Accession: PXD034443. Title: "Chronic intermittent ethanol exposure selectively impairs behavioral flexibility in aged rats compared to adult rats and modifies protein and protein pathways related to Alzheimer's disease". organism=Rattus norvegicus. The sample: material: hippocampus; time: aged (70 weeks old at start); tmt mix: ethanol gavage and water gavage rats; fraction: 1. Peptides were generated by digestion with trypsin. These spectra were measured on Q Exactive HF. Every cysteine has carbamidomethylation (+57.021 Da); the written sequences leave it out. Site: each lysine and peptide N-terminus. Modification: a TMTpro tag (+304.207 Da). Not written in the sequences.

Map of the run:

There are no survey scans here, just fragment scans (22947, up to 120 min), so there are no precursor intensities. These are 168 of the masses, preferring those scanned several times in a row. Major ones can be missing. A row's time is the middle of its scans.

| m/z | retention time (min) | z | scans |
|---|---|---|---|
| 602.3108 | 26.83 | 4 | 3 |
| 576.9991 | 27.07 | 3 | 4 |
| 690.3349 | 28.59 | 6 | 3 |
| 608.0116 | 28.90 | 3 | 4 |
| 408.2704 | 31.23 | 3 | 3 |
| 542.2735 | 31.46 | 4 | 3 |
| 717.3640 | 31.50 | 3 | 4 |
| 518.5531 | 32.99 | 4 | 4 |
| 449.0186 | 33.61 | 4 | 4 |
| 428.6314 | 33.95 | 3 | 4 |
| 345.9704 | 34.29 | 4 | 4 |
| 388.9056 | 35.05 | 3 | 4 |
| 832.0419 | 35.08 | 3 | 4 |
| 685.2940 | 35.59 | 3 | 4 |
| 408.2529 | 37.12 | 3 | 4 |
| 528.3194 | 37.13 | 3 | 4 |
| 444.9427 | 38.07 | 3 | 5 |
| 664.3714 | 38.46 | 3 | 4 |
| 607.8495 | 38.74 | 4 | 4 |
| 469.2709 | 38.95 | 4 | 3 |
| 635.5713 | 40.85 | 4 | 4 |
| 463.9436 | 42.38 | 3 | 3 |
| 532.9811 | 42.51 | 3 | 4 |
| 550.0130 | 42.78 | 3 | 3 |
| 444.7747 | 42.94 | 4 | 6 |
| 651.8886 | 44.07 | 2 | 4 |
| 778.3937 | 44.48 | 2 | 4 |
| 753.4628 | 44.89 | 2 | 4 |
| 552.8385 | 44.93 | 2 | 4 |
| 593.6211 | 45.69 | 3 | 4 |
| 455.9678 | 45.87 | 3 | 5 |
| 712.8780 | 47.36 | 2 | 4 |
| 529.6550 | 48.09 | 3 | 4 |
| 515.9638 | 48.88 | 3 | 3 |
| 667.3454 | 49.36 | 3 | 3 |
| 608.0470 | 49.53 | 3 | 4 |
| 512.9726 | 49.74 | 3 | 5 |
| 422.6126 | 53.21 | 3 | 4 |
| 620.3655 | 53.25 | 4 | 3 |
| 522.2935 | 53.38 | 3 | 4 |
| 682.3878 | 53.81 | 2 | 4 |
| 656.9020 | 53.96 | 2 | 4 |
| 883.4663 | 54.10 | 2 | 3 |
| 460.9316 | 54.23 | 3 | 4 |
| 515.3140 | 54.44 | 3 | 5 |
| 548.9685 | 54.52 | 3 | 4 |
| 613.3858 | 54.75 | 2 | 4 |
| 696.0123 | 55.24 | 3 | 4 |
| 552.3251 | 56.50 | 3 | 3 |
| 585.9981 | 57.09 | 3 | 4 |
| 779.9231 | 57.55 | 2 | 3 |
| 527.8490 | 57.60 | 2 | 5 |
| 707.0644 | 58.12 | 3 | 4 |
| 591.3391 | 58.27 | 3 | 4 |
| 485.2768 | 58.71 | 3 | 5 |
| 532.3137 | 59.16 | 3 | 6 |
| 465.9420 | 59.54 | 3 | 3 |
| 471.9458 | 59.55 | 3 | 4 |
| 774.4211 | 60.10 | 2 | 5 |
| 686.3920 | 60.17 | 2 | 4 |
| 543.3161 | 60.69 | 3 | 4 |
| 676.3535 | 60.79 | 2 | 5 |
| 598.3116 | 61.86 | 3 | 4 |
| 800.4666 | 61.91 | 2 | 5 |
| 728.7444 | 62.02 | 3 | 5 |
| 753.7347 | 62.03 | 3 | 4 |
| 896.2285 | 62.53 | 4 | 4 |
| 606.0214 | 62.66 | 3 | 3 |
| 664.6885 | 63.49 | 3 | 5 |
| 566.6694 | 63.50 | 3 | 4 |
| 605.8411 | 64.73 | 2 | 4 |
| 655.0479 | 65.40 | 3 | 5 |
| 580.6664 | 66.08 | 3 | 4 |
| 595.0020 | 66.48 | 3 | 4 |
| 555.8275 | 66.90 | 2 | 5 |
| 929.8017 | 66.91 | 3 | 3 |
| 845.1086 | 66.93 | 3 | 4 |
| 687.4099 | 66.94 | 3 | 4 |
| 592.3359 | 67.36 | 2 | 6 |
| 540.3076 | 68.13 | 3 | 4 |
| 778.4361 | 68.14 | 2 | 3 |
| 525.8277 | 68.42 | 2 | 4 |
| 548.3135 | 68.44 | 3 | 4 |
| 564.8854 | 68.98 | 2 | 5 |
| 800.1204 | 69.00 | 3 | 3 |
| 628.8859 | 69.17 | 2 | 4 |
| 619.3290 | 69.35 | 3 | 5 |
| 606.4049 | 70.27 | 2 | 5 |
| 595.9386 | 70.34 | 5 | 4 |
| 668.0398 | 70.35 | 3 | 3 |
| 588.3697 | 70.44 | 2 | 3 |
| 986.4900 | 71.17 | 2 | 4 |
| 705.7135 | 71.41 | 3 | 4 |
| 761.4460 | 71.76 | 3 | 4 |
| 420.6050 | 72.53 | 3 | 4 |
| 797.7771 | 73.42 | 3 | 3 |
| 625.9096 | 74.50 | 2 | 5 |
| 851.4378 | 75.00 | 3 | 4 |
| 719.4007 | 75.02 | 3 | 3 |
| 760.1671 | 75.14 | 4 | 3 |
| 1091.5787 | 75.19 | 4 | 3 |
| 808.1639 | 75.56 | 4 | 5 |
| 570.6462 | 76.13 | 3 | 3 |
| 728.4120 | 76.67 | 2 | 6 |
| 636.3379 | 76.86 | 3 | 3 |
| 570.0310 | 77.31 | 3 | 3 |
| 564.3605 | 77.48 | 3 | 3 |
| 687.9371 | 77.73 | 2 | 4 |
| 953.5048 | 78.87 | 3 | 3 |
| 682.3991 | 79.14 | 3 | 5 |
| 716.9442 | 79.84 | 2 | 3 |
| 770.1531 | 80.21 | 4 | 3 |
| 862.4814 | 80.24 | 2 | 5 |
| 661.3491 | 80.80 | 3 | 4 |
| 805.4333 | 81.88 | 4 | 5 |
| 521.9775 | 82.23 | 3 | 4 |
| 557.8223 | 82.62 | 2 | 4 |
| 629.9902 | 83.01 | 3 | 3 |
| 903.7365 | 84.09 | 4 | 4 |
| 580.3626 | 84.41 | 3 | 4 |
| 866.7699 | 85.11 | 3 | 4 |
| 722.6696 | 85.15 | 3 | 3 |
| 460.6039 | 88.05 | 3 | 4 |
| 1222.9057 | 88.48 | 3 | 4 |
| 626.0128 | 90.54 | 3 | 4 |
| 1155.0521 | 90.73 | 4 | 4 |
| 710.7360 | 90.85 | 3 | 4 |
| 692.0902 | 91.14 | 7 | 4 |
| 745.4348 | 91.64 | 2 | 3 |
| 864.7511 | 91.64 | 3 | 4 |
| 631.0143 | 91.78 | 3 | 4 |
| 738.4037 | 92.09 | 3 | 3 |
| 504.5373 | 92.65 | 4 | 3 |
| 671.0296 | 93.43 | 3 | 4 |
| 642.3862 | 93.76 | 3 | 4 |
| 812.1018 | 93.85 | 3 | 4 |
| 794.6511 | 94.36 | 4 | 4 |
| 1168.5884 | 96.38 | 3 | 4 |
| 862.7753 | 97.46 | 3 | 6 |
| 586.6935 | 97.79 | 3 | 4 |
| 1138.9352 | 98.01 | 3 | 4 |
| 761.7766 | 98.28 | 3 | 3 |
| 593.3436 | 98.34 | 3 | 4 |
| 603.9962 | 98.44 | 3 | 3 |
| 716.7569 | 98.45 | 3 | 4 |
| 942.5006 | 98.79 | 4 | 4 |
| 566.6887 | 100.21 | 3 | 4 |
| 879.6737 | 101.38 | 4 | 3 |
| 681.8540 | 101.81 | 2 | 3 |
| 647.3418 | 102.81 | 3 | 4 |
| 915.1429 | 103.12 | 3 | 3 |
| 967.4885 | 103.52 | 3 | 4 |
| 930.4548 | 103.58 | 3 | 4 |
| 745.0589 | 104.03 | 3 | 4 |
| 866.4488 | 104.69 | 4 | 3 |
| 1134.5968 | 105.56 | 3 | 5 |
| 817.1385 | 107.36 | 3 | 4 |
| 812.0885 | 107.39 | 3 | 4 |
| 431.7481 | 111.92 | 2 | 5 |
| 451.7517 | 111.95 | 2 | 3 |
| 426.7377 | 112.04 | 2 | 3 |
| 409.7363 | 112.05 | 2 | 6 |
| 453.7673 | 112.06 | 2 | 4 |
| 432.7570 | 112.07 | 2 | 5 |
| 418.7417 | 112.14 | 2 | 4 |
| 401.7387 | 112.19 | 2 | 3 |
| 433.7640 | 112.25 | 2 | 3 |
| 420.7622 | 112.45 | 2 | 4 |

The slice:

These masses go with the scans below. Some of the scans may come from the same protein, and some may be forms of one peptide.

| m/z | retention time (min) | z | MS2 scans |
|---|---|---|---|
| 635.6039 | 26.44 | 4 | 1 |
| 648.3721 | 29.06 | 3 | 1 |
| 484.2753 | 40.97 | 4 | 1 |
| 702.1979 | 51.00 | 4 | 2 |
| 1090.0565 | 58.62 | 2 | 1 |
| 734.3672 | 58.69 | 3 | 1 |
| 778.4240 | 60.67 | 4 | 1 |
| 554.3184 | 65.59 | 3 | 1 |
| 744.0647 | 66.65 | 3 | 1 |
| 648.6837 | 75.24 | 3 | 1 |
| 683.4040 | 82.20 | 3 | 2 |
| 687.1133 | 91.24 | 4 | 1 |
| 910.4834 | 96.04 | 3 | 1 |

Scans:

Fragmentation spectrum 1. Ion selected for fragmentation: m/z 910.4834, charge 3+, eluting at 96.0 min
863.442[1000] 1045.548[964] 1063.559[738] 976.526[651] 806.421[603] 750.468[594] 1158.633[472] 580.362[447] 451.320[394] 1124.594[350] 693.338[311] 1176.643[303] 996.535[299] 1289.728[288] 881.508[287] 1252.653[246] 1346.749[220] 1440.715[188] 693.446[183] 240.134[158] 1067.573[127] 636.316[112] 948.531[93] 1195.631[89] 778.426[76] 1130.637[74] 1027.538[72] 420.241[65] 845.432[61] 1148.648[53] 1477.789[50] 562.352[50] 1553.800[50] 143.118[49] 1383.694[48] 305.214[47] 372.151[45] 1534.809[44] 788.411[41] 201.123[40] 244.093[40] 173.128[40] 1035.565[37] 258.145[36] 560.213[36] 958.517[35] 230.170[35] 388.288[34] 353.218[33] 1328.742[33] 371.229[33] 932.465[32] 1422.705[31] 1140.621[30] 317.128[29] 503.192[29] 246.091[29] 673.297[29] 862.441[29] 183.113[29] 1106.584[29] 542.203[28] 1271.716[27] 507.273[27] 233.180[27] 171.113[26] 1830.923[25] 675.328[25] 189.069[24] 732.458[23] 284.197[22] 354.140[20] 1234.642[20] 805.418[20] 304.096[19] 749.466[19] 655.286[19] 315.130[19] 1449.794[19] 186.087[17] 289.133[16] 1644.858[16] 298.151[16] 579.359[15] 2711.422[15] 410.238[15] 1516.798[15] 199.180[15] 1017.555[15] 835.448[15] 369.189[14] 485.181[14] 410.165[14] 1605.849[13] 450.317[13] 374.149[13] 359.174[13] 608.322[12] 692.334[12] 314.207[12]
Leading candidate: DSEGLGISIIGMGAGADMGLEK
Assignment confidence: 0.99
Fragment annotation: 451.320 is y1, 580.362 is y2, 693.446 is y3, 750.468 is y4, 881.508 is y5, 996.535 is y6, 1067.573 is y7, 1124.594 is y8, 1195.631 is y9, 1252.653 is y10, 1383.694 is y11, 1440.715 is y12, 1553.800 is y13, 420.241 is b1, 507.273 is b2, 636.316 is b3, 693.338 is b4, 806.421 is b5, 863.442 is b6, 976.526 is b7, 1063.559 is b8, 1176.643 is b9, 1289.728 is b10, 1346.749 is b11, 1477.789 is b12, 1534.809 is b13, 1605.849 is b14, 562.352 is y2-H2O, 732.458 is y4-H2O, 1106.584 is y8-H2O, 1234.642 is y10-H2O, 1422.705 is y12-H2O, 675.328 is b4-H2O, 788.411 is b5-H2O, 845.432 is b6-H2O, 958.517 is b7-H2O, 1045.548 is b8-H2O, 1158.633 is b9-H2O, 1271.716 is b10-H2O, 1328.742 is b11-H2O, 1516.798 is b13-H2O, 1644.858 is b15-H2O, 1830.923 is b17-H2O, 608.322 is a3, 778.426 is a5, 835.448 is a6, 948.531 is a7, 1035.565 is a8, 1148.648 is a9, 1449.794 is a12, 143.118 is GL-CO internal, 171.113 is GL internal, 173.128 is IS-CO internal, 183.113 is IS-H2O internal, 186.087 is GAG internal, 189.069 is GM internal, 201.123 is IS internal, 240.134 is GIS-H2O internal, 244.093 is GAD internal, 246.091 is GMG internal, 258.145 is GIS internal, 284.197 is LGI internal, 304.096 is DMG internal, 314.207 is ISI internal, 315.130 is AGAD internal, 317.128 is GMGA internal, 359.174 is IGMG internal, 371.229 is LGIS internal, 305.214 is intact tag

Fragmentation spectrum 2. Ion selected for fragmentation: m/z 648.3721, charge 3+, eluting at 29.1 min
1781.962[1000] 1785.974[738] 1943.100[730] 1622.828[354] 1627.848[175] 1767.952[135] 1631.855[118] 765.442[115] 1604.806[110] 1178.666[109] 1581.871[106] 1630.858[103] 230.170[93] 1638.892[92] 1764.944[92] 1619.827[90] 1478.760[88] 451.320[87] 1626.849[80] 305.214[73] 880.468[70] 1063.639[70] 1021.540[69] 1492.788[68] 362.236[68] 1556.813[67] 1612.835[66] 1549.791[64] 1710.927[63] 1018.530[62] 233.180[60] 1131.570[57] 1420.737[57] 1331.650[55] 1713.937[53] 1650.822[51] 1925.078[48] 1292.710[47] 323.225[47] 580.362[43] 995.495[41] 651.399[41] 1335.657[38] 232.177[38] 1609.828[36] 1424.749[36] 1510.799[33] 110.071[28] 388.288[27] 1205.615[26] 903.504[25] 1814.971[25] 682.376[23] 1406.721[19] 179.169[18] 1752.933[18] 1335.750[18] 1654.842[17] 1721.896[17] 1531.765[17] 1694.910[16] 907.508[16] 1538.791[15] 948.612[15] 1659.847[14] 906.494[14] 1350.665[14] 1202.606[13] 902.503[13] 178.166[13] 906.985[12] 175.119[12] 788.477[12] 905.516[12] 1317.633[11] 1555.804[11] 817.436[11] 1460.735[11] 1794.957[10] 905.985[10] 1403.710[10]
Leading candidate: GPGKN(+0.98)DNAEK
Assignment confidence: 0.90
Fragment annotation: 451.320 is y1, 580.362 is y2, 651.399 is y3, 765.442 is y4, 880.468 is y5, 995.495 is y6, 1581.871 is y9, 362.236 is b1, 948.612 is b4, 1063.639 is b5, 1178.666 is b6, 1292.710 is b7, 682.376 is b8++, 1492.788 is b9, 1943.100 is p, 305.214 is intact tag

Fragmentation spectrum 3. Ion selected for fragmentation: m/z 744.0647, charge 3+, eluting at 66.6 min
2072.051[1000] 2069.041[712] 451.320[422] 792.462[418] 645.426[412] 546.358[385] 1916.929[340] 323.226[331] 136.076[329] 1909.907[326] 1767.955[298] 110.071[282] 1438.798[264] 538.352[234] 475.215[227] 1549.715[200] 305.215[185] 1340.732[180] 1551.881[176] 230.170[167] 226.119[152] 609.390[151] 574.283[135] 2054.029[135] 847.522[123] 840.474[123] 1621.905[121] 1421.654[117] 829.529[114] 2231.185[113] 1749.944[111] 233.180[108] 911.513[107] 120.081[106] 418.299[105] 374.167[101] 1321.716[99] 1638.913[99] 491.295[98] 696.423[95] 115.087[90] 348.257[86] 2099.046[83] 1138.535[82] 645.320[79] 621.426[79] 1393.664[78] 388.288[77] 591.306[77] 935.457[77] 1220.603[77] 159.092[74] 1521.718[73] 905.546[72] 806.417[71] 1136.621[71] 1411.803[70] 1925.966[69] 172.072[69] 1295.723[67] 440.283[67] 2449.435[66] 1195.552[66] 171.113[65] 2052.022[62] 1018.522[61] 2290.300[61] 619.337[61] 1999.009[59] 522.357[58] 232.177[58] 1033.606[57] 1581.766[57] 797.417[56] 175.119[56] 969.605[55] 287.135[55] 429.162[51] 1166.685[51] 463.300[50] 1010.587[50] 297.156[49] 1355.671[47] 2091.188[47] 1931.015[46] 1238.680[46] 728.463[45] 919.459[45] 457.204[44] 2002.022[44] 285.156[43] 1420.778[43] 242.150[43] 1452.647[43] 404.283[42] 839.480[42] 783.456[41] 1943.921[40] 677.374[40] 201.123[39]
Leading candidate: WWEEERYPEGIK
Assignment confidence: 0.90
Fragment annotation: 451.320 is y1, 621.426 is y3, 847.522 is y5, 1010.587 is y6, 1166.685 is y7, 1295.723 is y8, 491.295 is b1, 677.374 is b2, 806.417 is b3, 935.457 is b4, 1220.603 is b6, 463.300 is a1, 136.076 is Imm-Y, 159.092 is Imm-W, 305.215 is intact tag

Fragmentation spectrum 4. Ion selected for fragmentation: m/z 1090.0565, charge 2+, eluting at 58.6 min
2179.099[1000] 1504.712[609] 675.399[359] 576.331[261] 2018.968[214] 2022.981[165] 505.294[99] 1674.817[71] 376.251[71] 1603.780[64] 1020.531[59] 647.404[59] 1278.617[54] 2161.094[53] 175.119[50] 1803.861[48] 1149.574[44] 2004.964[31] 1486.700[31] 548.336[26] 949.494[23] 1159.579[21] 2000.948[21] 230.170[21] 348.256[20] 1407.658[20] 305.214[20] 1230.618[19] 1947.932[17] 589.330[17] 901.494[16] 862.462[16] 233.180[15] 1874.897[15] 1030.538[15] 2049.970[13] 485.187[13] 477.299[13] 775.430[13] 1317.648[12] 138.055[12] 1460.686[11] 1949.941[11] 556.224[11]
Leading candidate: AEAVPEEEASSSVATLER
Assignment confidence: 0.99
Fragment annotation: 175.119 is y1, 589.330 is y5, 775.430 is y7, 862.462 is y8, 949.494 is y9, 1020.531 is y10, 1149.574 is y11, 1278.617 is y12, 1407.658 is y13, 1504.712 is y14, 1603.780 is y15, 1674.817 is y16, 1803.861 is y17, 376.251 is b1, 505.294 is b2, 576.331 is b3, 675.399 is b4, 901.494 is b6, 1030.538 is b7, 1159.579 is b8, 1230.618 is b9, 1317.648 is b10, 1486.700 is y14-H2O, 348.256 is a1, 477.299 is a2, 548.336 is a3, 647.404 is a4, 2179.099 is p, 485.187 is PEEE internal, 556.224 is PEEEA internal, 305.214 is intact tag

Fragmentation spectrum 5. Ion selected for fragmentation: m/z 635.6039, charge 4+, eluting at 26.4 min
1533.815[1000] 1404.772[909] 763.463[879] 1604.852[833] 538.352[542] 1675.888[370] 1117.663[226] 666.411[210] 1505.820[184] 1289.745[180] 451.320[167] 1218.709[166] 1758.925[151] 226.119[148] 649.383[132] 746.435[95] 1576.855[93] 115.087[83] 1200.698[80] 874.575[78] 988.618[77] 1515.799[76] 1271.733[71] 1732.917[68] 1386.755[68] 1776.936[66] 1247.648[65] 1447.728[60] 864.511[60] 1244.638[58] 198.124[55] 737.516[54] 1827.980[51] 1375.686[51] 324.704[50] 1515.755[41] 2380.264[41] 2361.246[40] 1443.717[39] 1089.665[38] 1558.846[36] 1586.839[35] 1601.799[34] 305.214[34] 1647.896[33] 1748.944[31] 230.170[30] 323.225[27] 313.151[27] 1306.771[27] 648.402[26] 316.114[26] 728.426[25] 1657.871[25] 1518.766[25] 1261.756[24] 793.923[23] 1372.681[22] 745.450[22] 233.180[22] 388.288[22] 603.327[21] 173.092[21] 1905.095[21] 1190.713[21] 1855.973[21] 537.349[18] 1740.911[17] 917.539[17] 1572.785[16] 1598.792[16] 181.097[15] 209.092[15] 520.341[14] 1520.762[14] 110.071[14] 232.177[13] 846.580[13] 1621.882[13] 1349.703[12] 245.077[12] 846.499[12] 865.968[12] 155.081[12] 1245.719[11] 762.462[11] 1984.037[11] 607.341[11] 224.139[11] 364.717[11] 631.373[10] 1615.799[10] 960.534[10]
Leading candidate: KHNETADEAATPQSK
Assignment confidence: 0.99
Fragment annotation: 451.320 is y1, 538.352 is y2, 666.411 is y3, 763.463 is y4, 864.511 is y5, 737.516 is b1, 874.575 is b2, 988.618 is b3, 1117.663 is b4, 1218.709 is b5, 1289.745 is b6, 1404.772 is b7, 1533.815 is b8, 1604.852 is b9, 1675.888 is b10, 1776.936 is b11, 520.341 is y2-H2O, 648.402 is y3-H2O, 649.383 is y3-NH3, 324.704 is y3-H2O++, 745.450 is y4-H2O, 746.435 is y4-NH3, 846.499 is y5-H2O, 917.539 is y6-H2O, 1200.698 is b5-H2O, 1271.733 is b6-H2O, 1386.755 is b7-H2O, 1515.799 is b8-H2O, 1586.839 is b9-H2O, 793.923 is b9-H2O++, 1657.871 is b10-H2O, 1758.925 is b11-H2O, 1855.973 is b12-H2O, 1984.037 is b13-H2O, 846.580 is a2, 1089.665 is a4, 1190.713 is a5, 1261.756 is a6, 1505.820 is a8, 1576.855 is a9, 1647.896 is a10, 1748.944 is a11, 155.081 is TA-H2O internal, 173.092 is TA internal, 198.124 is PQ-CO internal, 226.119 is PQ internal, 245.077 is DE internal, 313.151 is PQS internal, 316.114 is ADE internal, 110.071 is Imm-H, 305.214 is intact tag

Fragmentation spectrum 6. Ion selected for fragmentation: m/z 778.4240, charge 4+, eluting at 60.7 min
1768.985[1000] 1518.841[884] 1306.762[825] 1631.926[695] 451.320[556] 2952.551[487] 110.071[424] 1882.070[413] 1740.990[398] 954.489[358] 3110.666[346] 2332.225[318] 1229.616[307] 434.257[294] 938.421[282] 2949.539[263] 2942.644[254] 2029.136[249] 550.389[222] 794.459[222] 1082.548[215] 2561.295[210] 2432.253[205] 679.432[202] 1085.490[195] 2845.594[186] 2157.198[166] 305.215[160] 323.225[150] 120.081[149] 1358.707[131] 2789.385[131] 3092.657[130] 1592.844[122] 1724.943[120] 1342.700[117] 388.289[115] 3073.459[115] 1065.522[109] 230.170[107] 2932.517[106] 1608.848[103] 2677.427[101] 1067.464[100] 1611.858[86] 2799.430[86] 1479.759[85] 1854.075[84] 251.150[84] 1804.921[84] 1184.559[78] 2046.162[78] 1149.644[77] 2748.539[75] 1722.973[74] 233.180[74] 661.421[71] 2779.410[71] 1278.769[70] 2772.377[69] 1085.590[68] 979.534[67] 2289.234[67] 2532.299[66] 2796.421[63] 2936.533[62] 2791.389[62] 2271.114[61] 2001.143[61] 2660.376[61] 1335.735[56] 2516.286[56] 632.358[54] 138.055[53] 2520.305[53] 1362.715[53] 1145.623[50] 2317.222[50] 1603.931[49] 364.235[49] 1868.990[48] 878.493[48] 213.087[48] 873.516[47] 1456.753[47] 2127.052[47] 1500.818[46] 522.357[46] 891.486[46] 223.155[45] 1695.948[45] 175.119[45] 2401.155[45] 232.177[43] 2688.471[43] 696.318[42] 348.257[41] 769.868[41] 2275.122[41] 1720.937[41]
Leading candidate: EPTQNKPDLHLFQCDEVK
Assignment confidence: 0.99
Fragment annotation: 451.320 is y1, 550.389 is y2, 679.432 is y3, 794.459 is y4, 954.489 is y5, 1082.548 is y6, 1229.616 is y7, 1342.700 is y8, 1479.759 is y9, 1592.844 is y10, 1804.921 is y12, 2677.427 is y17, 434.257 is b1, 632.358 is b3, 1306.762 is b6, 1518.841 is b8, 1631.926 is b9, 1768.985 is b10, 1882.070 is b11, 2029.136 is b12, 2157.198 is b13, 2317.222 is b14, 2432.253 is b15, 2561.295 is b16, 2660.376 is b17, 661.421 is y3-H2O, 1065.522 is y6-NH3, 1500.818 is b8-H2O, 1278.769 is a6, 1603.931 is a9, 1740.990 is a10, 1854.075 is a11, 2001.143 is a12, 2289.234 is a14, 3110.666 is p, 213.087 is PD internal, 223.155 is LH-CO internal, 251.150 is LH internal, 364.235 is LHL internal, 873.516 is PTQNK internal, 110.071 is Imm-H, 120.081 is Imm-F, 305.215 is intact tag

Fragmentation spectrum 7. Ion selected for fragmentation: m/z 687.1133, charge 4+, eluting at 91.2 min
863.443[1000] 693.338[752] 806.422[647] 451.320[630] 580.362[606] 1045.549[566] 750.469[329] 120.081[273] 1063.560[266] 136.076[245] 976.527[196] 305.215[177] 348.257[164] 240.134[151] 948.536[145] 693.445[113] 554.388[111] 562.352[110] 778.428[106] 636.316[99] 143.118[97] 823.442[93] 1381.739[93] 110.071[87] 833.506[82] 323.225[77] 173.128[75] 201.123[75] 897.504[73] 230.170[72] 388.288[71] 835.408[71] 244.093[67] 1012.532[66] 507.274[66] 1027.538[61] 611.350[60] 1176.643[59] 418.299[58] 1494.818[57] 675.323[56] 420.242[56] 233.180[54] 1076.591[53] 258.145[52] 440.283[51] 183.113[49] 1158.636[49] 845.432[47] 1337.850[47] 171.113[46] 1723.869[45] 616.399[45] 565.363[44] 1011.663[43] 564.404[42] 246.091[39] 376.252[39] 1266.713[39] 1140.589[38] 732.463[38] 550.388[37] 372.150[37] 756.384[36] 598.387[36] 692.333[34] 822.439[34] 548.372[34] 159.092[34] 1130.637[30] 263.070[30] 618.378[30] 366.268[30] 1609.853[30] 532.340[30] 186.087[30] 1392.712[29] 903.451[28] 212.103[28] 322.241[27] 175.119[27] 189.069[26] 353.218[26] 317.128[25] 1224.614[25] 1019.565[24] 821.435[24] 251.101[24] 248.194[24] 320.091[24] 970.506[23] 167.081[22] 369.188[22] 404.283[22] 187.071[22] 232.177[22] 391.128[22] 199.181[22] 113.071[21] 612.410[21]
Relative to scan 1, the neutral mass is about 16.00 Da heavier. The peaks in common include scan 1's b6, b7, b8, b9, y1, y2, y3 and y4. Shifted by that mass: that scan's y5 to 897.504, y6 to 1012.532, y8 to 1140.589.
Leading candidate: DSEGLGISIIGMGAGADM(+15.99)GLEK
Assignment confidence: 0.99
Fragment annotation: 451.320 is y1, 580.362 is y2, 693.445 is y3, 750.469 is y4, 897.504 is y5, 1012.532 is y6, 1140.589 is y8, 970.506 is y17++, 420.242 is b1, 507.274 is b2, 636.316 is b3, 693.338 is b4, 806.422 is b5, 863.443 is b6, 976.527 is b7, 1063.560 is b8, 1176.643 is b9, 562.352 is y2-H2O, 732.463 is y4-H2O, 833.506 is y5-CH4SO, 1019.565 is y7-CH4SO, 1076.591 is y8-CH4SO, 1392.712 is y12-CH4SO, 675.323 is b4-H2O, 845.432 is b6-H2O, 1045.549 is b8-H2O, 1158.636 is b9-H2O, 778.428 is a5, 948.536 is a7, 143.118 is GL-CO internal, 171.113 is GL internal, 173.128 is IS-CO internal, 183.113 is IS-H2O internal, 186.087 is GAG internal, 187.071 is EG internal, 189.069 is GM internal, 201.123 is IS internal, 240.134 is GIS-H2O internal, 244.093 is GAD internal, 246.091 is GMG internal, 258.145 is GIS internal, 263.070 is DM(+15.99) internal, 317.128 is GMGA internal, 320.091 is DM(+15.99)G internal, 391.128 is GADM(+15.99) internal, 305.215 is intact tag

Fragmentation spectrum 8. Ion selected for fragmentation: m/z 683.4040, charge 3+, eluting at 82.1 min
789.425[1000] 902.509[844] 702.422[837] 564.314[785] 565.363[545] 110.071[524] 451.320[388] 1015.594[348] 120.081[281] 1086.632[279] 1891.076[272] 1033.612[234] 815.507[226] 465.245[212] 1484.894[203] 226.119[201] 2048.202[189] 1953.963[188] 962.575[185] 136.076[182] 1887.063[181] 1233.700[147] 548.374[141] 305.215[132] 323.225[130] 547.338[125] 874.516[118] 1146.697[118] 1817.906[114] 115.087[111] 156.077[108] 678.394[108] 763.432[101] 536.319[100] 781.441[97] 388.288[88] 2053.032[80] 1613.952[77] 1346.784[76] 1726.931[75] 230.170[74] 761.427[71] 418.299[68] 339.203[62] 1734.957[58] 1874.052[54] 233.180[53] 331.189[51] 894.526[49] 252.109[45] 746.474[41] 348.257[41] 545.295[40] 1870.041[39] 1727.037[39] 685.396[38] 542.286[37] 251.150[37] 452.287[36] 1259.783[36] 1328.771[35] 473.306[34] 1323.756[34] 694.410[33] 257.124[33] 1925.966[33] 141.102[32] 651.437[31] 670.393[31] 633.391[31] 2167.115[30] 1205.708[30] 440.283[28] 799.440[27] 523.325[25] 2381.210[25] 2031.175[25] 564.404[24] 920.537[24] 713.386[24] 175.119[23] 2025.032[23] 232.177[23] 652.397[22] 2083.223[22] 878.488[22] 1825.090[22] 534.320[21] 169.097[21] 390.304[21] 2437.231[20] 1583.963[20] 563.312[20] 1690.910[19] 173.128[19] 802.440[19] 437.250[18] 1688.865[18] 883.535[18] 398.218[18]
Leading candidate: CVPQIIAFLHNK
Assignment confidence: 0.99
Fragment annotation: 451.320 is y1, 565.363 is y2, 702.422 is y3, 815.507 is y4, 962.575 is y5, 1033.612 is y6, 1146.697 is y7, 1259.783 is y8, 1484.894 is y10, 1583.963 is y11, 465.245 is b1, 564.314 is b2, 789.425 is b4, 902.509 is b5, 1015.594 is b6, 1086.632 is b7, 1233.700 is b8, 1346.784 is b9, 799.440 is b11++, 685.396 is y3-NH3, 1328.771 is b9-H2O, 437.250 is a1, 536.319 is a2, 761.427 is a4, 874.516 is a5, 1205.708 is a8, 2048.202 is p, 226.119 is PQ internal, 251.150 is LH internal, 252.109 is HN internal, 339.203 is PQI internal, 398.218 is FLH internal, 452.287 is PQII internal, 523.325 is PQIIA internal, 670.393 is PQIIAF internal, 110.071 is Imm-H, 120.081 is Imm-F, 305.215 is intact tag

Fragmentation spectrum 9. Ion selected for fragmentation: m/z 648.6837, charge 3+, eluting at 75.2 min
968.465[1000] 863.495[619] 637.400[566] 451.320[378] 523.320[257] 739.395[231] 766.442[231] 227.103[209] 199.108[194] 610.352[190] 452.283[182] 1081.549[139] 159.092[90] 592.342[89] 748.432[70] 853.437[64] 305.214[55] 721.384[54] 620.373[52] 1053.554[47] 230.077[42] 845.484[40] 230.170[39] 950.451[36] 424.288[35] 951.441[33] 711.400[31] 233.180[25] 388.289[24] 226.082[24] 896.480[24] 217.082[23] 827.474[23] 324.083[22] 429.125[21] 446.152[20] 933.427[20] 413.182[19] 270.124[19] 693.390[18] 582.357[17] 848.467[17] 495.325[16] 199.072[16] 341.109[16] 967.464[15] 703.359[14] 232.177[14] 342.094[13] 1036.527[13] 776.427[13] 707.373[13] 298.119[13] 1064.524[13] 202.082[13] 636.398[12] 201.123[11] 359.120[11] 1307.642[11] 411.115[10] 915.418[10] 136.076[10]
Leading candidate: FASENDLPEWK
Assignment confidence: 0.99
Fragment annotation: 451.320 is y1, 637.400 is y2, 766.442 is y3, 863.495 is y4, 452.283 is b1, 523.320 is b2, 610.352 is b3, 739.395 is b4, 853.437 is b5, 968.465 is b6, 1081.549 is b7, 1307.642 is b9, 620.373 is y2-NH3, 748.432 is y3-H2O, 845.484 is y4-H2O, 592.342 is b3-H2O, 721.384 is b4-H2O, 950.451 is b6-H2O, 951.441 is b6-NH3, 1064.524 is b7-NH3, 424.288 is a1, 495.325 is a2, 582.357 is a3, 711.400 is a4, 1053.554 is a7, 199.072 is SE-H2O internal, 199.108 is PE-CO internal, 202.082 is ND-CO internal, 217.082 is SE internal, 227.103 is PE internal, 230.077 is ND internal, 341.109 is END-H2O internal, 359.120 is END internal, 413.182 is PEW internal, 446.152 is SEND internal, 159.092 is Imm-W, 305.214 is intact tag

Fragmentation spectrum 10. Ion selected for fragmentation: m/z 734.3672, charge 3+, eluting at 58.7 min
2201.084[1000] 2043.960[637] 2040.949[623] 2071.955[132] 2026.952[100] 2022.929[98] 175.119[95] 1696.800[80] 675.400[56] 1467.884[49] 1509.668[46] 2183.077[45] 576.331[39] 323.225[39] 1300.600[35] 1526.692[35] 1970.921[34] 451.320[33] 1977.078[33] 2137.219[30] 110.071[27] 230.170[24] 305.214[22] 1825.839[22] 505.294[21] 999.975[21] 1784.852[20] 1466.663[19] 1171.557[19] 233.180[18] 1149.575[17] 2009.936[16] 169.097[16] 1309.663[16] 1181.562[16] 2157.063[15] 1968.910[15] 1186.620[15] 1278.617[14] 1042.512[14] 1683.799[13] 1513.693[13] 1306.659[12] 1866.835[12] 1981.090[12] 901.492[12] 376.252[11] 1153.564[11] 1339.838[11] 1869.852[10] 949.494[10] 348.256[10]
Relative to scan 4, the neutral mass is about 21.98 Da heavier. Shared peaks include scan 4's b1, b2, b3, b4, b6, y1, y9 and y11. Moved by the same mass: scan 4's b8 to 1181.562, y12 to 1300.600, y14 to 1526.692, y16 to 1696.800, y17 to 1825.839.
Leading candidate: AEAVPEEEASSSVATLER with a sodium ion in place of a proton (+21.982 Da) (unlocalised)
Assignment confidence: 0.90
Fragment annotation: 175.119 is y1, 949.494 is y9, 1149.575 is y11, 1300.600 is y12, 1526.692 is y14, 1696.800 is y16, 1825.839 is y17, 376.252 is b1, 505.294 is b2, 576.331 is b3, 675.400 is b4, 901.492 is b6, 1181.562 is b8, 1513.693 is b12, 1683.799 is b14, 1784.852 is b15, 1509.668 is y14-NH3, 348.256 is a1, 1153.564 is a8, 2201.084 is p, 305.214 is intact tag

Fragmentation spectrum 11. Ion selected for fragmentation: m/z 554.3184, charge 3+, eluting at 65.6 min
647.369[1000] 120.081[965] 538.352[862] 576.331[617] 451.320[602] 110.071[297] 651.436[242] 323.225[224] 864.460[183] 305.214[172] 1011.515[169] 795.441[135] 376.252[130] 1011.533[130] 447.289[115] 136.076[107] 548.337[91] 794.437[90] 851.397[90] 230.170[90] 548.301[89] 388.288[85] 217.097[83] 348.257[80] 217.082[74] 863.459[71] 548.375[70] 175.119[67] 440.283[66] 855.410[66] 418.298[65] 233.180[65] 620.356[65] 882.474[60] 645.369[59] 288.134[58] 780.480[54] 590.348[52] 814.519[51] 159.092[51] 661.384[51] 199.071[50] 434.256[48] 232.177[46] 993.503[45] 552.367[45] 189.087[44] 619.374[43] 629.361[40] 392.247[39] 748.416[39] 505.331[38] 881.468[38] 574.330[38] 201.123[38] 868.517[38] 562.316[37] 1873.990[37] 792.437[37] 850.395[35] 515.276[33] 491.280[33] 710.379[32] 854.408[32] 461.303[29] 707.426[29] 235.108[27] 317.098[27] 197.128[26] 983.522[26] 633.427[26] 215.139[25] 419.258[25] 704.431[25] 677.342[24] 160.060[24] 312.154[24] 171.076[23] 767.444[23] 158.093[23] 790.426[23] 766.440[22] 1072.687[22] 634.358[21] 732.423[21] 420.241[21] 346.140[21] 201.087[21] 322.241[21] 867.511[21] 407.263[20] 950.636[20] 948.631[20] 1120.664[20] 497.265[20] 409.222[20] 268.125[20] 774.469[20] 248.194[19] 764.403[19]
Leading candidate: AAEAFSELSK
Assignment confidence: 0.99
Fragment annotation: 451.320 is y1, 538.352 is y2, 651.436 is y3, 780.480 is y4, 867.511 is y5, 434.256 is y5++, 376.252 is b1, 447.289 is b2, 576.331 is b3, 647.369 is b4, 794.437 is b5, 881.468 is b6, 633.427 is y3-H2O, 629.361 is b4-H2O, 863.459 is b6-H2O, 348.257 is a1, 548.337 is a3, 619.374 is a4, 766.440 is a5, 189.087 is SE-CO internal, 199.071 is SE-H2O internal, 201.087 is AE internal, 201.123 is LS internal, 217.082 is SE internal, 217.097 is FS-H2O internal, 235.108 is FS internal, 120.081 is Imm-F, 305.214 is intact tag

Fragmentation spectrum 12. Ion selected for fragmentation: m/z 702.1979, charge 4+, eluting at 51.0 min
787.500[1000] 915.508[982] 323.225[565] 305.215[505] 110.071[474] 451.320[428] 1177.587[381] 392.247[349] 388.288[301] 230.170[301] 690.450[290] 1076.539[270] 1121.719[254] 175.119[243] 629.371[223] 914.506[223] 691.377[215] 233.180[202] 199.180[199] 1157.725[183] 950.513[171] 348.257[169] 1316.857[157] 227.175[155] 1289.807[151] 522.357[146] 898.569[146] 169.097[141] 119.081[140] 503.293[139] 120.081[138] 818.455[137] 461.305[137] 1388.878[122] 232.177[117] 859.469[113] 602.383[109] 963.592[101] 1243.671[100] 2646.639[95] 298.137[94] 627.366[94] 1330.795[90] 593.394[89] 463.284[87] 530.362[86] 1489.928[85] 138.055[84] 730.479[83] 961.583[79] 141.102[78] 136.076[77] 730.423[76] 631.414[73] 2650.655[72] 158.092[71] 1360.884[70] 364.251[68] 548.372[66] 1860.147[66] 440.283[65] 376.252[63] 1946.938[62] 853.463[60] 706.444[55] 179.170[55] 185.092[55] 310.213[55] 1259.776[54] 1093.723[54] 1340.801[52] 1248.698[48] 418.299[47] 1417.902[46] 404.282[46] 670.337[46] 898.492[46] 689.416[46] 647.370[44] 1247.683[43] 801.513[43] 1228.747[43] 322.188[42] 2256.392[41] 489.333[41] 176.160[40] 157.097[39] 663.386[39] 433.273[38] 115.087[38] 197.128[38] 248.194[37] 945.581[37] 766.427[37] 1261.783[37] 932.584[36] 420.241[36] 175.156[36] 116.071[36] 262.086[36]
Leading candidate: SPLSKPAVTPKPPAAK
Assignment confidence: 0.99
Fragment annotation: 451.320 is y1, 522.357 is y2, 593.394 is y3, 690.450 is y4, 787.500 is y5, 1316.857 is y7, 1417.902 is y8, 392.247 is b1, 602.383 is b3, 689.416 is b4, 1121.719 is b5, 1289.807 is b7, 1388.878 is b8, 1489.928 is b9, 364.251 is a1, 461.305 is a2, 1093.723 is a5, 1360.884 is a8, 631.414 is TPK internal, 730.479 is PLSK internal, 898.569 is PLSKPA internal, 305.215 is intact tag

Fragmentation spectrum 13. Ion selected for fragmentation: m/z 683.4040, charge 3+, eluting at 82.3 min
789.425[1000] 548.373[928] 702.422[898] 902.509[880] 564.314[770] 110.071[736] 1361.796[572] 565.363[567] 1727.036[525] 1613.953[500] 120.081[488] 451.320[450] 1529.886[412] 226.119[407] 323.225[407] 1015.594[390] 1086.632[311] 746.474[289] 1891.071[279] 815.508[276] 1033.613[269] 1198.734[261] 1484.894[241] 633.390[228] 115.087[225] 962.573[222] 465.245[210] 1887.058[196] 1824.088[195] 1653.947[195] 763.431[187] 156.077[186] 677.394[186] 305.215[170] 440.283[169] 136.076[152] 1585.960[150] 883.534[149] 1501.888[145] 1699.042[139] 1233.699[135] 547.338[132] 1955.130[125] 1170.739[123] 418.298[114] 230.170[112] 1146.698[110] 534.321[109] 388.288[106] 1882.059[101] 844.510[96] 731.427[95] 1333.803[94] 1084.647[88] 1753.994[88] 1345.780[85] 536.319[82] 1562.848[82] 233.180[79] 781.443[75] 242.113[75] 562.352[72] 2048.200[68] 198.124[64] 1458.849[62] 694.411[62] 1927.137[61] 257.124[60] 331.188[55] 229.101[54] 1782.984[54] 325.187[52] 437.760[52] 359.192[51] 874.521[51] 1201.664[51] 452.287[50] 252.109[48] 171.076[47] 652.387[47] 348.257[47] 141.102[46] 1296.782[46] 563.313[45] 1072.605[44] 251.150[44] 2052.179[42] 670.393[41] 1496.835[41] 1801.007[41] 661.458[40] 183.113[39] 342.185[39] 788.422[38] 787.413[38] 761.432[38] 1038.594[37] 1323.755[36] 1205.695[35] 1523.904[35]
Same precursor as scan 8 and at about the same time. Shared peaks include scan 8's y1, y2, y3, y4, y5, y6, y7 and y10.
Leading candidate: CVPQIIAFLHNK
Assignment confidence: 0.99
Fragment annotation: 451.320 is y1, 565.363 is y2, 702.422 is y3, 815.508 is y4, 962.573 is y5, 1033.613 is y6, 1146.698 is y7, 1484.894 is y10, 465.245 is b1, 564.314 is b2, 789.425 is b4, 902.509 is b5, 1015.594 is b6, 1086.632 is b7, 1233.699 is b8, 536.319 is a2, 761.432 is a4, 677.394 is p-H2O+++, 2048.200 is p, 198.124 is PQ-CO internal, 226.119 is PQ internal, 251.150 is LH internal, 252.109 is HN internal, 325.187 is VPQ internal, 452.287 is PQII internal, 670.393 is PQIIAF internal, 110.071 is Imm-H, 120.081 is Imm-F, 305.215 is intact tag

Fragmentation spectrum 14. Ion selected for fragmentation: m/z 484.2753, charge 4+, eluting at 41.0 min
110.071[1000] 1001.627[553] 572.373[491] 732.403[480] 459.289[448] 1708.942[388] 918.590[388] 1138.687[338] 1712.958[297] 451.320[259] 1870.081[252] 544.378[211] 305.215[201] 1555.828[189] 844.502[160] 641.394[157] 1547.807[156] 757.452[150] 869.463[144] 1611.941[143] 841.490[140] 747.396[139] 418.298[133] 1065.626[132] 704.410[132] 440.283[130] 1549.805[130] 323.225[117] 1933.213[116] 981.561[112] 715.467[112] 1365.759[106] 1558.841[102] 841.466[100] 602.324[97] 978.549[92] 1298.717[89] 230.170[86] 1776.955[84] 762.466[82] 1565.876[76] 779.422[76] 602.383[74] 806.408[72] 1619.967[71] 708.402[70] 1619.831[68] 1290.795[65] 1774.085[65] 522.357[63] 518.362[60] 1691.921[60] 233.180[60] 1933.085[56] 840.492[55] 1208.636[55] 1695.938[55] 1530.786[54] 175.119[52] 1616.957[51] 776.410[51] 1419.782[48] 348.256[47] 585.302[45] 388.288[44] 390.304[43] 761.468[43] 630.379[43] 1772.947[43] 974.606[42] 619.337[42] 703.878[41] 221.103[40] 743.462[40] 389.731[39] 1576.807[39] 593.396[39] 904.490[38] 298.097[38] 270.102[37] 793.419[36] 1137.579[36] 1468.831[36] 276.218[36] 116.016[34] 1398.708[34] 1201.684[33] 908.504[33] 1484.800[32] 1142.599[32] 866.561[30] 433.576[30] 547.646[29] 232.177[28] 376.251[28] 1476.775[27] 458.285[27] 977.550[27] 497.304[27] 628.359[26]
Leading candidate: no confident match

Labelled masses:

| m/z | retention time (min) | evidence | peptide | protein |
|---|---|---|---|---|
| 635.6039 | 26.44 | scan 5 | KHNETADEAATPQSK | Nolc1 |
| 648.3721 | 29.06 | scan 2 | GPGKN(+0.98)DNAEK | Ranbp1 |
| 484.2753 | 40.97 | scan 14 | no label | - |
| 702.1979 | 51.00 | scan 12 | SPLSKPAVTPKPPAAK | Nolc1 |
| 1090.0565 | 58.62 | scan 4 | AEAVPEEEASSSVATLER | Ppp1r9b |
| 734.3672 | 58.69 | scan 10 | AEAVPEEEASSSVATLER, carrying a sodium ion in place of a proton (+21.982 Da) at an undetermined site | Ppp1r9b |
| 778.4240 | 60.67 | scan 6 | EPTQNKPDLHLFQCDEVK | Eps8 |
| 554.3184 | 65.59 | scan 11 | AAEAFSELSK | Eps8 |
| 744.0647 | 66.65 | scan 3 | WWEEERYPEGIK | Top1 |
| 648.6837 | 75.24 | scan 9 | FASENDLPEWK | Ranbp1 |
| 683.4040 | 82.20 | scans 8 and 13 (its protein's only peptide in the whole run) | CVPQIIAFLHNK | Ufl1 (rests on one peptide) |
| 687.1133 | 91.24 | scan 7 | DSEGLGISIIGMGAGADM(+15.99)GLEK | Ppp1r9b |
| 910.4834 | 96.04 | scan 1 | DSEGLGISIIGMGAGADMGLEK | Ppp1r9b |

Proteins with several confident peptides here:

- Scans 1, 4, 7 and 10: 2 peptides of Neurabin-2 (Ppp1r9b, O35274). These scans cover residues 347-364 and 502-523 of its 817 residues.
- Scans 2 and 9: 2 peptides of RAN binding protein 1 (Ranbp1, D4A2G9). These scans cover residues 74-84 and 185-194 of its 219 residues.
- Scans 5 and 12: 2 peptides of Nucleolar and coiled-body phosphoprotein 1 (Nolc1, P41777). These scans cover residues 395-410 and 592-606 of its 704 residues.
- Scans 6 and 11: 2 peptides of Epidermal growth factor receptor kinase substrate 8 (Eps8, F1M3L7). These scans cover residues 155-172 and 290-299 of its 822 residues.